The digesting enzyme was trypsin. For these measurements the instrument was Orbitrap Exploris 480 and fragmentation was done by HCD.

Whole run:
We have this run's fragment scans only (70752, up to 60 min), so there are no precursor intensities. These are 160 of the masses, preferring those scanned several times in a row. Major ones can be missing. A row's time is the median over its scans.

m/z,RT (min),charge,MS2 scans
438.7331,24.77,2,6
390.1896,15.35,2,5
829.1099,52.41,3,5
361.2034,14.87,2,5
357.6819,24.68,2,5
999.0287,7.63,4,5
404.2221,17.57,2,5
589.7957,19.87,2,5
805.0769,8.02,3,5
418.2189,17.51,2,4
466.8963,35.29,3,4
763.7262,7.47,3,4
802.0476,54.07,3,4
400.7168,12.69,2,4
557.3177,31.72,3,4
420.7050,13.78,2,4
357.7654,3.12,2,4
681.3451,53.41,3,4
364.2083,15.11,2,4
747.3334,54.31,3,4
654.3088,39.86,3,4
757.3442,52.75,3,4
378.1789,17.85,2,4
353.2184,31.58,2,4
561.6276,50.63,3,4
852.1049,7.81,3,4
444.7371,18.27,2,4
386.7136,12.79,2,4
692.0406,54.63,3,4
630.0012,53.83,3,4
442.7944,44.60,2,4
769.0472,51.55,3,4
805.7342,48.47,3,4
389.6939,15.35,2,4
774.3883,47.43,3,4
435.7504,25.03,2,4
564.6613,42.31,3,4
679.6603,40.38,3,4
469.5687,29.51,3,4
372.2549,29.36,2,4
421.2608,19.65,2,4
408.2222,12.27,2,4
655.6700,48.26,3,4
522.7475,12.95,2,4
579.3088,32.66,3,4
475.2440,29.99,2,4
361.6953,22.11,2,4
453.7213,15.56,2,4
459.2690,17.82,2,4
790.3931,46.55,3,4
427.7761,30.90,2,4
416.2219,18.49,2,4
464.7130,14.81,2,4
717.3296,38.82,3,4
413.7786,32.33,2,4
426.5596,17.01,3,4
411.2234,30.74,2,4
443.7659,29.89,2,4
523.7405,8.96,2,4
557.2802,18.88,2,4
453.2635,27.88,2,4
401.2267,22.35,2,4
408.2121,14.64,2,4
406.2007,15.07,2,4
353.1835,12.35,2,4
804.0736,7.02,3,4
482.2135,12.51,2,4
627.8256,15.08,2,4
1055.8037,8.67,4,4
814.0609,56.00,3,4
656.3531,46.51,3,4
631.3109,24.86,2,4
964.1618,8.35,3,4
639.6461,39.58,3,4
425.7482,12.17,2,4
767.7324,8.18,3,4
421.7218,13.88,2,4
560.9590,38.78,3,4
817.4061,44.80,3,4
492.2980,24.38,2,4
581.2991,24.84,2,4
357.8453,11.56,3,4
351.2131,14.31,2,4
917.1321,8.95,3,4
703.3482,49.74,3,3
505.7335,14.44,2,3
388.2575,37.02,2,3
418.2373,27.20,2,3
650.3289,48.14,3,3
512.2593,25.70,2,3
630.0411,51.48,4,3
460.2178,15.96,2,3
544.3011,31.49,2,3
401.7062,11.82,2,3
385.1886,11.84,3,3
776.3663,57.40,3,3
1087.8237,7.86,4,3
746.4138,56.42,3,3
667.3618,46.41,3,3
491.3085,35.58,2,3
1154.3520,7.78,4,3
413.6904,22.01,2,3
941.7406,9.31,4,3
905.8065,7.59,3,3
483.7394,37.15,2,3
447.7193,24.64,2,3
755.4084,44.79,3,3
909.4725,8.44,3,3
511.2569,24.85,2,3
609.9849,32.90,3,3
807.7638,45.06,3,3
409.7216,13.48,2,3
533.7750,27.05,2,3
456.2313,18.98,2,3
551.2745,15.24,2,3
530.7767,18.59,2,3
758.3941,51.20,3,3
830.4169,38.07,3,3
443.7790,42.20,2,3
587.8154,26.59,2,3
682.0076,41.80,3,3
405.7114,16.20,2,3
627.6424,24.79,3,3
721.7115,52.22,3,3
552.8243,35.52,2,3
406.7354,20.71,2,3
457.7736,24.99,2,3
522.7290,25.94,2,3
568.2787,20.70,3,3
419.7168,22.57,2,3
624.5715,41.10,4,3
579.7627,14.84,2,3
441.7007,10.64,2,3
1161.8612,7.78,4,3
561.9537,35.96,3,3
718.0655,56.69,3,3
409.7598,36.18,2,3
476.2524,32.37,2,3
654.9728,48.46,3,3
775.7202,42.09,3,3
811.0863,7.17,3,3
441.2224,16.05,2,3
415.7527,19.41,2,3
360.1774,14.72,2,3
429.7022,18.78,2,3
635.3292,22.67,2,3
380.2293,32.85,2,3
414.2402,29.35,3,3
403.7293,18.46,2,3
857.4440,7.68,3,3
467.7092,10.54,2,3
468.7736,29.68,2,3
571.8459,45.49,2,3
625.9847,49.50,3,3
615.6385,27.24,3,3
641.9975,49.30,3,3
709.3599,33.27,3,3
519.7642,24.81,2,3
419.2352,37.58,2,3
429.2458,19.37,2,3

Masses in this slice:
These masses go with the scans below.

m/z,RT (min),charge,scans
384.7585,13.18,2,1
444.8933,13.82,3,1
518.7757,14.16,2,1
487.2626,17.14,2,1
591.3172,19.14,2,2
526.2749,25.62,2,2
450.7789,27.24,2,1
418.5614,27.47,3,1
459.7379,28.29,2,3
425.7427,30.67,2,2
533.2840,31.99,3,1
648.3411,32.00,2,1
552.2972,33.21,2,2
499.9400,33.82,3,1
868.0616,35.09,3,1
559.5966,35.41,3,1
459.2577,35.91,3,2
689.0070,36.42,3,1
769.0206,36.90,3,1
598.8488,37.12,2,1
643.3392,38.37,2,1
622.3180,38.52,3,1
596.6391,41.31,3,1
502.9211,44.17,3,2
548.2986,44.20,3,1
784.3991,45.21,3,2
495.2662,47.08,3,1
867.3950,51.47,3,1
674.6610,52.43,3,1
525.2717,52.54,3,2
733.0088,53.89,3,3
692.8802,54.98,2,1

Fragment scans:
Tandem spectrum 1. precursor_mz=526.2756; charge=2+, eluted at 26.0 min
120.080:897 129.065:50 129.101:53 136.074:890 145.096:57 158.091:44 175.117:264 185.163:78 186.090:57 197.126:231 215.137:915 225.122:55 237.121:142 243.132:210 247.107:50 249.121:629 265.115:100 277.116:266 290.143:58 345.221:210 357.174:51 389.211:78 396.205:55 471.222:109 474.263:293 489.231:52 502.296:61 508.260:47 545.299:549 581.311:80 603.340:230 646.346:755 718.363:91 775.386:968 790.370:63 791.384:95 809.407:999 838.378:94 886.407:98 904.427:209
Identified fragments:
136.074: immonium Y
158.091: y1-NH3
175.117: y1
215.137: a2
225.122: b2-H2O
237.121: int(YT-CO)
243.132: b2
247.107: int(YT-H2O)
265.115: int(YT)
345.221: y3
396.205: y7-H2O++
474.263: y4
489.231: b4-H2O
545.299: y5
646.346: y6
809.407: y7
Best candidate: EIYTAEGLR
Estimated confidence: very strong

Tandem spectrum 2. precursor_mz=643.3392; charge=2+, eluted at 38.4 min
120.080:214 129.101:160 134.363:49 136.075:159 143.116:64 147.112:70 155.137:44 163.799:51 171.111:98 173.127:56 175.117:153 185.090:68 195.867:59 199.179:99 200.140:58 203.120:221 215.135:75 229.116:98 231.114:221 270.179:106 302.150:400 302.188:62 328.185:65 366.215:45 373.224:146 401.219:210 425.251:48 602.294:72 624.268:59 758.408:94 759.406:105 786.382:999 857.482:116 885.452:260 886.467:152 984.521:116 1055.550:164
Identified fragments:
143.116: int(VA-CO)
171.111: int(VA)
175.117: y1
185.090: int(PS)
203.120: a2
231.114: b2
270.179: int(VAV)
302.150: b3
373.224: a4
401.219: b4
602.294: y5
786.382: y7
885.452: y8
984.521: y9
1055.550: y10
Best candidate: MVAVVPSPSWGR
Estimated confidence: very strong

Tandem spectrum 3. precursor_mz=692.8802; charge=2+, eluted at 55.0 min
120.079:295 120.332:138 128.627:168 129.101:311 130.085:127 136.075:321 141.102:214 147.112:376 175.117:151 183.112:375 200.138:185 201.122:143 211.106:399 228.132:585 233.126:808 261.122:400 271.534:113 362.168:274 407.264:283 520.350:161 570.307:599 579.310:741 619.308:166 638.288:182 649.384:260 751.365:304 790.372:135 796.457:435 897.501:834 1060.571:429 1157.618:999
Identified fragments:
120.079: immonium F
129.101: y1-H2O
130.085: y1-NH3
136.075: immonium Y
147.112: y1
200.138: a2
211.106: b2-NH3
228.132: b2
233.126: int(PY-CO)
261.122: int(PY)
362.168: int(PYT)
407.264: y3
520.350: y4
570.307: y9-H2O++
579.310: y9++
649.384: y5
751.365: int(PYTFEL)
796.457: y6
897.501: y7
1060.571: y8
1157.618: y9
Best candidate: LNPYTFELFLK
Estimated confidence: very strong

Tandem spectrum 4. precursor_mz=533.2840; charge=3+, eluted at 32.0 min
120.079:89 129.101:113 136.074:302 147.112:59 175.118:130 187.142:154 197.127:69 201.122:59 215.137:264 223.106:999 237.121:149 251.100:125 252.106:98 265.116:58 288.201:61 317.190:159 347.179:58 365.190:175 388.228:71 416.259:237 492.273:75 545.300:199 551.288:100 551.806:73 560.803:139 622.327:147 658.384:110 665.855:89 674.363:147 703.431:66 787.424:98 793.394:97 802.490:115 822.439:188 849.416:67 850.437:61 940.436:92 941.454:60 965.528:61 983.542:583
Identified fragments:
136.074: immonium Y
175.118: y1
197.127: int(PV)
223.106: a2
251.100: b2
252.106: int(NH)
317.190: y3
365.190: int(LNH)
416.259: y4
492.273: y9++
545.300: y5
551.806: y10-H2O++
560.803: y10++
658.384: y6
665.855: y12-NH3++
674.363: y12++
787.424: y7
793.394: b7-H2O
940.436: b8
965.528: y9-H2O
983.542: y9
Best candidate: SYLNHPVEIEVAAR
Estimated confidence: very strong

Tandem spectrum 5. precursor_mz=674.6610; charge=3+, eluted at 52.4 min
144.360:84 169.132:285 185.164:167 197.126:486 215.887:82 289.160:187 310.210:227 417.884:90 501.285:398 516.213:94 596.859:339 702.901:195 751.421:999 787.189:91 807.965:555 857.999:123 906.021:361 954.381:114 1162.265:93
Identified fragments: no ion series assigned
Best candidate: none found

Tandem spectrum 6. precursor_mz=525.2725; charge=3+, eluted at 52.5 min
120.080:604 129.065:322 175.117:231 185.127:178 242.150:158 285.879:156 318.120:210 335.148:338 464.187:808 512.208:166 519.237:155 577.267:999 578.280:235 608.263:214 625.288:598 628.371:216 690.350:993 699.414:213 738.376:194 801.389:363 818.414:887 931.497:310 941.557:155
Identified fragments:
129.065: b2
175.117: y1
318.120: y2-NH3
335.148: y2
464.187: y3
512.208: b6-H2O
577.267: y4
625.288: b7-H2O
690.350: y5
738.376: b8-H2O
801.389: y6-NH3
818.414: y6
931.497: y7
Best candidate: GATGENLLQLLEC[+57.0215]R
Estimated confidence: very strong

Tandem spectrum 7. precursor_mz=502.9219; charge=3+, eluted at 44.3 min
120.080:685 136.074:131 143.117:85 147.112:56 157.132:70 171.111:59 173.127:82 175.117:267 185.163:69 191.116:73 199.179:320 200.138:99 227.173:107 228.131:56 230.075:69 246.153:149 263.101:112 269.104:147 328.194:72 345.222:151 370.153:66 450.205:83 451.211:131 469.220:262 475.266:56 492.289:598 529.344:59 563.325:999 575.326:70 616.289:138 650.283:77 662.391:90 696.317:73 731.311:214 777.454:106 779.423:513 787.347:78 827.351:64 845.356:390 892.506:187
Identified fragments:
120.080: immonium F
143.117: int(VA-CO)
171.111: int(VA)
175.117: y1
230.075: int(DN)
263.101: int(FD)
269.104: b2
328.194: y3-NH3
345.222: y3
370.153: b3
451.211: b4-H2O
469.220: b4
475.266: y4-NH3
492.289: y4
563.325: y5
616.289: b5
662.391: y6
731.311: b6
827.351: b7-H2O
845.356: b7
Best candidate: HMTVFDNVAFGLR
Estimated confidence: very strong

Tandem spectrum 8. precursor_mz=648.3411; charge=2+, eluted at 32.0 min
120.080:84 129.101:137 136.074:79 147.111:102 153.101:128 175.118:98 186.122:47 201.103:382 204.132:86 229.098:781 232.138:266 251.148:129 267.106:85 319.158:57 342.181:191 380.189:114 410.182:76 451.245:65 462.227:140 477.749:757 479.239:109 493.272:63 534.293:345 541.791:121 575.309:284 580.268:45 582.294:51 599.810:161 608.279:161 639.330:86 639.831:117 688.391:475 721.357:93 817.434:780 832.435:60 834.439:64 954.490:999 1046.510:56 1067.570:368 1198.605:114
Identified fragments: no ion series assigned
Best candidate: no confident match

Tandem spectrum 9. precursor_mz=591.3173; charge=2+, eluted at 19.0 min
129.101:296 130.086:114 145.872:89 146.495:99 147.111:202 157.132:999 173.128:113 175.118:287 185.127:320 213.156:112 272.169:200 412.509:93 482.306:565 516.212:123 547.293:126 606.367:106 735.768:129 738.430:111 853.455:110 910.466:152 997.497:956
Identified fragments:
157.132: a2
175.118: y1
185.127: b2
272.169: y2
482.306: y4
738.430: y6
853.455: y7
910.466: b9
997.497: y9
Best candidate: AISGDQQPLPR
Estimated confidence: very strong

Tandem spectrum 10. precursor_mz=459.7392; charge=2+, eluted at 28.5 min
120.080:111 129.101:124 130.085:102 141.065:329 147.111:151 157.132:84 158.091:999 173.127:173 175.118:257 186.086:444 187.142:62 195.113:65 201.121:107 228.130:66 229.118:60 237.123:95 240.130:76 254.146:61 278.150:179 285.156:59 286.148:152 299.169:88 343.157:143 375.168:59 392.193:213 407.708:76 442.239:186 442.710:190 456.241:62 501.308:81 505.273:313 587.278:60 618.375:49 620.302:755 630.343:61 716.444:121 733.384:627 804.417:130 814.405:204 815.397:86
Identified fragments:
129.101: y1-H2O
130.085: y1-NH3
147.111: y1
158.091: a2
186.086: b2
228.130: int(LN)
278.150: y2
299.169: b3
343.157: int(DLN)
375.168: y3-NH3
392.193: y3
456.241: int(LDLN)
505.273: y4
620.302: y5
733.384: y6
804.417: y7
Best candidate: NALDLNMK
Estimated confidence: very strong

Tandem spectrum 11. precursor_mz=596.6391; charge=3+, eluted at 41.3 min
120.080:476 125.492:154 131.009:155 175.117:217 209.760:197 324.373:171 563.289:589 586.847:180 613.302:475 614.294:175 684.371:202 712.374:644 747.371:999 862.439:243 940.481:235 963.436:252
Identified fragments:
120.080: immonium F
175.117: y1
563.289: y5
613.302: b6
684.371: a7
712.374: b7
747.371: y7
940.481: b9
963.436: y9
Best candidate: HGIGTFVLDTPSPSGFR
Estimated confidence: strong

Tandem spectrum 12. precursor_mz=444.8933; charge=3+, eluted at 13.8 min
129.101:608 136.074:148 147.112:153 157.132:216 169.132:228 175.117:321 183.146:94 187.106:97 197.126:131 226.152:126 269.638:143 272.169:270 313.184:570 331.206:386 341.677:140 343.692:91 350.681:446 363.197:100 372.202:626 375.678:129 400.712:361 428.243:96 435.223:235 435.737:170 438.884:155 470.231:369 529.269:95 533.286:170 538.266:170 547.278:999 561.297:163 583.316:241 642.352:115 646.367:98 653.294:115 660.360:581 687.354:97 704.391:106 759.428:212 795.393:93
Identified fragments:
175.117: y1
269.638: y4++
272.169: y2
375.678: y6++
438.884: precursor-H2O+++
470.231: b4
538.266: y4
583.316: b5
653.294: y5
795.393: b7
Best candidate: TRPDLPN[+0.9840]HEPR
Estimated confidence: very strong

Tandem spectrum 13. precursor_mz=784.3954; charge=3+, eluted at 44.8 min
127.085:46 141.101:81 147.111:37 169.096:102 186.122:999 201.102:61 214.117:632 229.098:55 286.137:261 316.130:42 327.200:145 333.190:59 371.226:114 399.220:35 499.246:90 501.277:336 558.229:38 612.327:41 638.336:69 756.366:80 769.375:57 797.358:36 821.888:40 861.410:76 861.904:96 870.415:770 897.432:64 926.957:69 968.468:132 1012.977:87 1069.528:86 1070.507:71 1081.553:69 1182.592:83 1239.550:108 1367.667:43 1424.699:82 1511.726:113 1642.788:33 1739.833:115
Identified fragments:
141.101: int(PA-CO)
147.111: y1
169.096: int(PA)
186.122: a2
201.102: int(PM-CO)
214.117: b2
229.098: int(PM)
286.137: int(IGD)
316.130: int(PMS)
327.200: b3
333.190: y2
399.220: int(IGDI)
499.246: b5
501.277: y4
558.229: int(PMSGGQ)
612.327: b6
638.336: y5
756.366: y14++
769.375: y6
821.888: y15++
861.410: y16-H2O++
861.904: y16-NH3++
870.415: y16++
897.432: y7
926.957: y17++
968.468: y8
1012.977: y19++
1069.528: y20++
1081.553: y9
1182.592: y10
1367.667: y12
1424.699: y13
1511.726: y14
1739.833: y16
Best candidate: NVIGDIPMSGGQTLAQMHPAWK
Estimated confidence: very strong

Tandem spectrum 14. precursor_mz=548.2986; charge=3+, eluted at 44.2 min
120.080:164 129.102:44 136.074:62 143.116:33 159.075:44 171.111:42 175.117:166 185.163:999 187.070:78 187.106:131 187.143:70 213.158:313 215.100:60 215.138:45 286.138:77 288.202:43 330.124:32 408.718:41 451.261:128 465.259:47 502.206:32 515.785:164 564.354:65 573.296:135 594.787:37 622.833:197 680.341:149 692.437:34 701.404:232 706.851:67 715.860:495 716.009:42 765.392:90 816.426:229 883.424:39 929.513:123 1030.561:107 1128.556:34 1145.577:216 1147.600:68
Identified fragments:
136.074: immonium Y
143.116: int(VA-CO)
159.075: int(AD-CO)
171.111: int(VA)
175.117: y1
185.163: a2
187.070: int(AD)
187.106: int(DV-CO)
187.143: int(TL-CO)
213.158: b2
215.100: int(DV)
215.138: int(TL)
286.138: int(VAD)
288.202: y2
330.124: int(DVD)
408.718: y6++
451.261: y3
465.259: y7++
515.785: y8++
564.354: y4
573.296: y9++
622.833: y10++
680.341: y11++
701.404: y5
706.851: y12-H2O++
715.860: y12++
765.392: y13++
816.426: y6
929.513: y7
1030.561: y8
1128.556: y9-NH3
1145.577: y9
Best candidate: LVADVDTLDHLYLR
Estimated confidence: very strong

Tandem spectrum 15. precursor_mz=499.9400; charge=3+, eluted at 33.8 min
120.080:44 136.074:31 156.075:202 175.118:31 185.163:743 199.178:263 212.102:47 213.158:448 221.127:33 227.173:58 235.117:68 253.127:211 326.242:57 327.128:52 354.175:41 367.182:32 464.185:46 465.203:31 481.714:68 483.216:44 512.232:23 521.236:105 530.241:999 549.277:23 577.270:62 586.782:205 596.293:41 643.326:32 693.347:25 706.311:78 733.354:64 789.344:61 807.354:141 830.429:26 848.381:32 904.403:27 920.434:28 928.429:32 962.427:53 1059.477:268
Identified fragments:
156.075: y1
185.163: a2
199.178: int(IL-CO)
212.102: int(PN)
213.158: b2
227.173: int(IL)
235.117: y2-H2O
253.127: y2
326.242: b3
327.128: int(PND)
354.175: y3
367.182: y6++
464.185: int(PNDH)
465.203: y4-H2O
481.714: y8++
483.216: y4
521.236: y9-H2O++
530.241: y9++
577.270: int(PNDHL)
586.782: y10++
596.293: y5
643.326: y11++
706.311: int(PNDHLE)
733.354: y6
848.381: y7
962.427: y8
1059.477: y9
Best candidate: IVILPNDHLETPH
Estimated confidence: very strong

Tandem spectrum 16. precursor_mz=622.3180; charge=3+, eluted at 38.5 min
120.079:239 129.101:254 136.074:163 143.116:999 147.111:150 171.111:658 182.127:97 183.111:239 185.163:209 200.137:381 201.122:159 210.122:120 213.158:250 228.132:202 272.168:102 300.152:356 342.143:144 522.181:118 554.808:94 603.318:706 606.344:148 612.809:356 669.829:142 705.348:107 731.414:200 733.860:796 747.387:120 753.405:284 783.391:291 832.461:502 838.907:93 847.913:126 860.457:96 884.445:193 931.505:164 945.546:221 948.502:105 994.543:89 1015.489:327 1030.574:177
Identified fragments:
120.079: immonium F
136.074: immonium Y
143.116: a2
171.111: b2
228.132: int(VGA)
272.168: y2
300.152: b3
554.808: y9++
603.318: y5
669.829: y11++
705.348: y12++
731.414: y6
733.860: y13++
783.391: y14++
832.461: y7
838.907: y15-H2O++
847.913: y15++
945.546: y8
Best candidate: GLEVGADDYITKPFSPR
Estimated confidence: very strong

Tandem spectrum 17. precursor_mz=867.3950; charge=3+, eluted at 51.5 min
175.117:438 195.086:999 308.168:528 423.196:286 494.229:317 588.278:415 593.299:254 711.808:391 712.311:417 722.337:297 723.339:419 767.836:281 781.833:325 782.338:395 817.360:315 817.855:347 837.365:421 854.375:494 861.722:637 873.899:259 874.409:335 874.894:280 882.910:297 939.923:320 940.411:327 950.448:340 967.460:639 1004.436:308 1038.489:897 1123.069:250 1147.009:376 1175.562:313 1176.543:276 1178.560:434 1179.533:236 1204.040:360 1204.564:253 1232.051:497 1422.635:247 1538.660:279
Identified fragments:
175.117: y1
195.086: b2
308.168: b3
423.196: b4
494.229: b5
588.278: y10++
593.299: b6
711.808: y12++
712.311: y12++ M+1
722.337: b7
723.339: y6
781.833: b14++
782.338: b14++ M+1
817.360: b15++
817.855: b15++ M+1
837.365: b8
854.375: y7
861.722: precursor-NH3+++
873.899: b16++
939.923: y16++
950.448: b9
967.460: y8
1004.436: y17++
1038.489: y9
1147.009: y20++
1175.562: y10
1178.560: b11
1232.051: y22++
1422.635: y12
Best candidate: HGIDAVEDLLDSC[+57.0215]HALMNYGVDR
Estimated confidence: strong

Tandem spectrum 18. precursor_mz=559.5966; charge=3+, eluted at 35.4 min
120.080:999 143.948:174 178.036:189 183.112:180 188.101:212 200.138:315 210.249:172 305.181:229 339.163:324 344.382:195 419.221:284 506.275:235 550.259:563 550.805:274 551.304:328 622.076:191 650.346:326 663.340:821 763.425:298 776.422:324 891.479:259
Identified fragments:
120.080: immonium F
188.101: a2
305.181: y3
419.221: y4
550.259: y5
663.340: y6
776.422: y7
Best candidate: NTYGTGC[+57.0215]FLLMNTGK
Estimated confidence: strong

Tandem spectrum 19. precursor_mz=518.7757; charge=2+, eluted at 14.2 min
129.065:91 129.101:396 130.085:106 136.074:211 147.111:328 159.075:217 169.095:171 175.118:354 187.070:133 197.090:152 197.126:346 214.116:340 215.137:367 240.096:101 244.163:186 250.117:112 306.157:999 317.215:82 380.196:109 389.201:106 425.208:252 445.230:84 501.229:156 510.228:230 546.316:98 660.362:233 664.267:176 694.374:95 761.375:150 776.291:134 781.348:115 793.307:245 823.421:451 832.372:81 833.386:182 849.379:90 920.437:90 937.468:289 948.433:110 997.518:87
Identified fragments:
129.101: y1-H2O
130.085: y1-NH3
136.074: immonium Y
147.111: y1
197.090: b2-NH3
214.116: b2
317.215: y3
546.316: y5
660.362: y6
823.421: y7
920.437: y8-NH3
937.468: y8
Best candidate: VNYNQTAVK
Estimated confidence: very strong

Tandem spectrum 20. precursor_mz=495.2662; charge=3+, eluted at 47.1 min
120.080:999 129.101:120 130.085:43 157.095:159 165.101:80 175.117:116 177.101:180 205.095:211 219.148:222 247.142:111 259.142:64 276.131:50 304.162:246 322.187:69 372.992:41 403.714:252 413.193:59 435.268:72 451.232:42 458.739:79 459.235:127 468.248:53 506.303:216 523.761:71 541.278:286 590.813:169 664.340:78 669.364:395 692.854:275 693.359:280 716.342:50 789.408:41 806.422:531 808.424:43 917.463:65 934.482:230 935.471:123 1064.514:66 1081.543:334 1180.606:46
Identified fragments:
120.080: immonium F
129.101: a2
157.095: b2
175.117: y1
177.101: int(GF-CO)
205.095: int(GF)
219.148: int(FV-CO)
247.142: int(FV)
276.131: int(FQ)
304.162: b3
322.187: y2
403.714: y6++
435.268: y3
451.232: int(GFVF)
459.235: y7-NH3++
506.303: y4
541.278: y8++
590.813: y9++
664.340: y10++
669.364: y5
692.854: y11++
693.359: y11++ M+1
789.408: y6-NH3
806.422: y6
917.463: y7-NH3
934.482: y7
1064.514: y8-NH3
1081.543: y8
1180.606: y9
Best candidate: VGFVFQHYALFR
Estimated confidence: very strong

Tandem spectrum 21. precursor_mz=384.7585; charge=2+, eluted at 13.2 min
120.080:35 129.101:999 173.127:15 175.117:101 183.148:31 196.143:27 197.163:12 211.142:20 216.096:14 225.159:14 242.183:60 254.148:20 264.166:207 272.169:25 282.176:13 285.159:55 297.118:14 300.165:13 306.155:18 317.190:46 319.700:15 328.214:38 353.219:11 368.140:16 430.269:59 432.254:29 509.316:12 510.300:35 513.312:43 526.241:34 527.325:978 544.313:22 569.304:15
Identified fragments:
175.117: y1
183.148: int(PL-CO)
211.142: int(PL)
225.159: b2-NH3
242.183: b2
264.166: y5++
282.176: int(PLA)
300.165: y3-NH3
317.190: y3
319.700: y6-NH3++
328.214: y6++
430.269: y4
510.300: y5-NH3
527.325: y5
Best candidate: IKPLAAR
Estimated confidence: very strong

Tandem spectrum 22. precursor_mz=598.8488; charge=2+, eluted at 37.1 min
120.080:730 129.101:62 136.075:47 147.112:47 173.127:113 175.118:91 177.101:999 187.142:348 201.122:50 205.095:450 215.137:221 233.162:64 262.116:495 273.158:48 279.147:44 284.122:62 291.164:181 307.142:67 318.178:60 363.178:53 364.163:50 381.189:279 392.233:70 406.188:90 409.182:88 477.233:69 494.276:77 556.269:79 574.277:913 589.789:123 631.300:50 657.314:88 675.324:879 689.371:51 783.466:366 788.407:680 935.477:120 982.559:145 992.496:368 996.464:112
Identified fragments:
175.118: y1
187.142: a2
215.137: b2
392.233: y7++
783.466: y7
982.559: y9
Best candidate: TIAQPLAVIDR
Estimated confidence: strong

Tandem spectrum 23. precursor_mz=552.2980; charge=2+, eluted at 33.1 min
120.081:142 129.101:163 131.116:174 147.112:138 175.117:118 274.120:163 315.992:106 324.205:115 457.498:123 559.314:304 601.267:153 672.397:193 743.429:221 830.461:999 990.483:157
Identified fragments:
175.117: y1
274.120: b2
559.314: y5
672.397: y6
743.429: y7
830.461: y8
990.483: y9
Best candidate: IC[+57.0215]SALAEIAR
Estimated confidence: strong

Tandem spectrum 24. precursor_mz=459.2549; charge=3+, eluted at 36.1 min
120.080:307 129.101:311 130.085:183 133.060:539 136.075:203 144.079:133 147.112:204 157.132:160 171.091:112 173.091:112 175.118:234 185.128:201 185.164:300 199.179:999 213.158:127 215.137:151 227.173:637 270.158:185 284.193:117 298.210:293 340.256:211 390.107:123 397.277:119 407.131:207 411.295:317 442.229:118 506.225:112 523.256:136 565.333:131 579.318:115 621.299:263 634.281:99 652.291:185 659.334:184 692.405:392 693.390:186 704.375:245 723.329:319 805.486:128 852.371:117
Identified fragments:
129.101: y1-H2O
130.085: y1-NH3
147.112: y1
199.179: a2
227.173: b2
298.210: int(ILA)
340.256: b3
411.295: b4
506.225: y4-NH3
523.256: y4
634.281: y5-H2O
652.291: y5
659.334: y6-CH4SO
723.329: y6
852.371: y7
Best candidate: IILALEAEQM[+15.9949]TK
Estimated confidence: very strong

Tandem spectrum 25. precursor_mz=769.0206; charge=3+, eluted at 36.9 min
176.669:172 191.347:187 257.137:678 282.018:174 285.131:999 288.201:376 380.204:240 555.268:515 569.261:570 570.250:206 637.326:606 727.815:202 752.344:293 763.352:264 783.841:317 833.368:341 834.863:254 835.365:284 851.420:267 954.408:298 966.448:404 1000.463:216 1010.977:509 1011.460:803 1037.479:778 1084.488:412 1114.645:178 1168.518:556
Identified fragments:
257.137: a2
285.131: b2
288.201: y2
380.204: b3-H2O
569.261: b9++
637.326: y5
727.815: b12++
752.344: y6
763.352: precursor-NH3+++
783.841: y13++
833.368: y14++
834.863: b14++
835.365: b14++ M+1
851.420: y7
954.408: y16++
966.448: y8
1000.463: b8
1010.977: y17++
1037.479: y9
1084.488: y18++
1168.518: y10
Best candidate: HFLNQVC[+57.0215]THMADVDYGEIR
Estimated confidence: very strong

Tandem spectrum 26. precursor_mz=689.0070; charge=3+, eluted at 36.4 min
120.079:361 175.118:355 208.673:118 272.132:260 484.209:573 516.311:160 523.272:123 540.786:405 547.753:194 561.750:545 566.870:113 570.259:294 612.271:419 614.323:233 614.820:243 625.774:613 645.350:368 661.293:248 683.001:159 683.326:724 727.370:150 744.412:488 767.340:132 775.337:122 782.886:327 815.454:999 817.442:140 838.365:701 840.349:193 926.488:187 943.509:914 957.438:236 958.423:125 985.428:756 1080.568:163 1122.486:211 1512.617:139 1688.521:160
Identified fragments:
120.079: immonium F
175.118: y1
272.132: b2
484.209: b4
516.311: y4
540.786: y9++
561.750: b9++
612.271: b5
614.323: y10++
614.820: y10++ M+1
625.774: b10++
645.350: y5
661.293: b11++
683.001: precursor-H2O+++
683.326: precursor-NH3+++
727.370: y12++
744.412: y6
775.337: b13++
782.886: y13-NH3++
815.454: y7
838.365: b7
926.488: y8-NH3
943.509: y8
957.438: a8
985.428: b8
1080.568: y9
1122.486: b9
Best candidate: RDPDQPEFHQAVEEVLR
Estimated confidence: very strong

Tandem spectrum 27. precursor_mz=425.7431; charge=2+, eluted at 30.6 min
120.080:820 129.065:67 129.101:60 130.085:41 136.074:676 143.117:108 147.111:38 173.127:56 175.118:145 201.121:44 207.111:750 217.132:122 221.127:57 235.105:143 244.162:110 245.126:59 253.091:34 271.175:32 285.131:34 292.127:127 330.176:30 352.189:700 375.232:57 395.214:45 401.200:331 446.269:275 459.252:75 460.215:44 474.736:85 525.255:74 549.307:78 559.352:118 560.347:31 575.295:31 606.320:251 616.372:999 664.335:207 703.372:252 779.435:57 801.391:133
Identified fragments:
136.074: immonium Y
173.127: int(SL-CO)
175.118: y1
201.121: int(SL)
207.111: a2
235.105: b2
271.175: y2-NH3
292.127: b3
375.232: y3
446.269: y4
559.352: y5
616.372: y6
779.435: y7
Best candidate: AYGLASLR
Estimated confidence: very strong

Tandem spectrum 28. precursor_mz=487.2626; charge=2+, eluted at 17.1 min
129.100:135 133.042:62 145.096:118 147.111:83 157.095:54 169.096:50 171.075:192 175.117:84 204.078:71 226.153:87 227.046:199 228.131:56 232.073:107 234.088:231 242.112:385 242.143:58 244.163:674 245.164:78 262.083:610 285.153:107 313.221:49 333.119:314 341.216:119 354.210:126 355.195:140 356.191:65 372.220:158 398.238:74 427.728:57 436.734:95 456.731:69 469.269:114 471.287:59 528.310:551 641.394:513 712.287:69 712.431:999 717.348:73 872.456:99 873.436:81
Identified fragments:
129.100: y1-H2O
133.042: immonium C(cam)
147.111: y1
157.095: int(GV)
204.078: int(C[+57.0215]A-CO)
226.153: y2-H2O
228.131: int(VQ)
232.073: int(C[+57.0215]A)
234.088: a2
244.163: y2
262.083: b2
285.153: int(GVQ)
333.119: b3
341.216: int(ALGV)
354.210: y3-H2O
355.195: y3-NH3
372.220: y3
398.238: int(LGVQ)
436.734: y8++
471.287: y4
528.310: y5
641.394: y6
712.431: y7
872.456: y8
Best candidate: TC[+57.0215]ALGVQPK
Estimated confidence: very strong

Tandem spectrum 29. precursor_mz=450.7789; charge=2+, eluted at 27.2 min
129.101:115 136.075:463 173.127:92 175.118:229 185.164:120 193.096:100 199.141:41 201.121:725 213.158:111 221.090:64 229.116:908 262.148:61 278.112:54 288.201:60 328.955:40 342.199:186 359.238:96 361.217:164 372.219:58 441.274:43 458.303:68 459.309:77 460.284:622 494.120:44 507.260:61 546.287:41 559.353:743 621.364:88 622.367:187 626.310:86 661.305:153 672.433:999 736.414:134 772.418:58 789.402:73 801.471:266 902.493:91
Identified fragments:
175.118: y1
185.164: int(IV-CO)
199.141: int(VV)
201.121: a2
213.158: int(IV)
229.116: b2
262.148: y2
342.199: b3
361.217: y3
441.274: b4
460.284: y4
559.353: y5
672.433: y6
801.471: y7
Best candidate: VEIVVVSR
Estimated confidence: very strong

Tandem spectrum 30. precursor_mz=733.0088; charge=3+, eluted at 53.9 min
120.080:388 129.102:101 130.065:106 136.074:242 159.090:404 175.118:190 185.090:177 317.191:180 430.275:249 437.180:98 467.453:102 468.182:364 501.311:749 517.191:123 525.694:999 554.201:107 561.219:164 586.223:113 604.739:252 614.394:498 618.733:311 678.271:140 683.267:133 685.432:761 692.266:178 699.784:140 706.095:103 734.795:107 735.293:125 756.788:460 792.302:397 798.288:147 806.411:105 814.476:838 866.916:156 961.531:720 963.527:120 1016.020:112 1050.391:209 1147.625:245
Identified fragments:
120.080: immonium F
159.090: immonium W
175.118: y1
185.090: a2
317.191: y3
430.275: y4
468.182: b8++
501.311: y5
525.694: b9++
614.394: y6
618.733: b10++
683.267: b6
685.432: y7
692.266: b11++
756.788: b12++
792.302: b13++
798.288: b7
814.476: y8
866.916: y15++
961.531: y9
1050.391: b9
1147.625: y10
Best candidate: DPDHAFDHDWFEAIALAAR
Estimated confidence: very strong

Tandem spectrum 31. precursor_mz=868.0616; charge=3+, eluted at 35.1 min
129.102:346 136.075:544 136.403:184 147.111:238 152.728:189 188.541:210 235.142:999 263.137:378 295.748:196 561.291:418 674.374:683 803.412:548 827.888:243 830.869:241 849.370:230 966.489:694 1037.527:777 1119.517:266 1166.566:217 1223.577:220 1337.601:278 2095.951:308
Identified fragments:
136.075: immonium Y
235.142: a2
263.137: b2
561.291: y5
674.374: y6
803.412: y7
966.489: y8
1037.527: y9
1166.566: y10
1223.577: y11
1337.601: y12
Best candidate: YVLDKGEDC[+57.0215]GQNGEAYELSLADR
Estimated confidence: strong

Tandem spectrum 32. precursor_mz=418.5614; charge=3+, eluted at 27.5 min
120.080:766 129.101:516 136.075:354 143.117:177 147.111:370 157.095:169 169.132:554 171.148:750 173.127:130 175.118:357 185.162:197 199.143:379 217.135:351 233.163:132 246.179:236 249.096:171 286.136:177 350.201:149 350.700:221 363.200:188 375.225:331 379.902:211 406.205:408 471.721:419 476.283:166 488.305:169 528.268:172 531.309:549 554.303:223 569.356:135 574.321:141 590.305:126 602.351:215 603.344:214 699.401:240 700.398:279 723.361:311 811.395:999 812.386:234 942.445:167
Identified fragments:
171.148: a2
175.118: y1
199.143: b2
406.205: y7++
471.721: y8++
528.268: y9++
554.303: y4
811.395: y7
942.445: y8
Best candidate: VVLMGAEHLER
Estimated confidence: very strong
Likely interfering peptide: NPVKLPAGVEVK, 3+, precursor 417.59. Ions: y1 147.111, y2 246.179, y3 375.225, y5 531.309, y6 602.351, y7 699.401

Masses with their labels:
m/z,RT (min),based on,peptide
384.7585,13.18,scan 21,IKPLAAR
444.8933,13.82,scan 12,TRPDLPN[+0.9840]HEPR
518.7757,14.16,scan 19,VNYNQTAVK
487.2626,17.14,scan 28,TC[+57.0215]ALGVQPK
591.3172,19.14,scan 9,AISGDQQPLPR
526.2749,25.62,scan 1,EIYTAEGLR
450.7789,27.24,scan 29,VEIVVVSR
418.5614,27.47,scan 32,VVLMGAEHLER
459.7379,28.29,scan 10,NALDLNMK
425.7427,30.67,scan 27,AYGLASLR
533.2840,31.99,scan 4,SYLNHPVEIEVAAR
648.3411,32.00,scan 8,unlabelled
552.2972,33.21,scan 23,IC[+57.0215]SALAEIAR
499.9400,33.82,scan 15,IVILPNDHLETPH
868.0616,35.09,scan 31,YVLDKGEDC[+57.0215]GQNGEAYELSLADR
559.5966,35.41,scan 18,NTYGTGC[+57.0215]FLLMNTGK
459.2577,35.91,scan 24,IILALEAEQM[+15.9949]TK
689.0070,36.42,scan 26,RDPDQPEFHQAVEEVLR
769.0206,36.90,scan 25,HFLNQVC[+57.0215]THMADVDYGEIR
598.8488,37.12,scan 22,TIAQPLAVIDR
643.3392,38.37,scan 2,MVAVVPSPSWGR
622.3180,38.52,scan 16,GLEVGADDYITKPFSPR
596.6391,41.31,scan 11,HGIGTFVLDTPSPSGFR
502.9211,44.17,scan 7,HMTVFDNVAFGLR
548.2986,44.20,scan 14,LVADVDTLDHLYLR
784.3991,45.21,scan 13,NVIGDIPMSGGQTLAQMHPAWK
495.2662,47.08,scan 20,VGFVFQHYALFR
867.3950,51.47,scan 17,HGIDAVEDLLDSC[+57.0215]HALMNYGVDR
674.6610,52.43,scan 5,unlabelled
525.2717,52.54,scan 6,GATGENLLQLLEC[+57.0215]R
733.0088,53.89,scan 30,DPDHAFDHDWFEAIALAAR
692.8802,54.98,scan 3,LNPYTFELFLK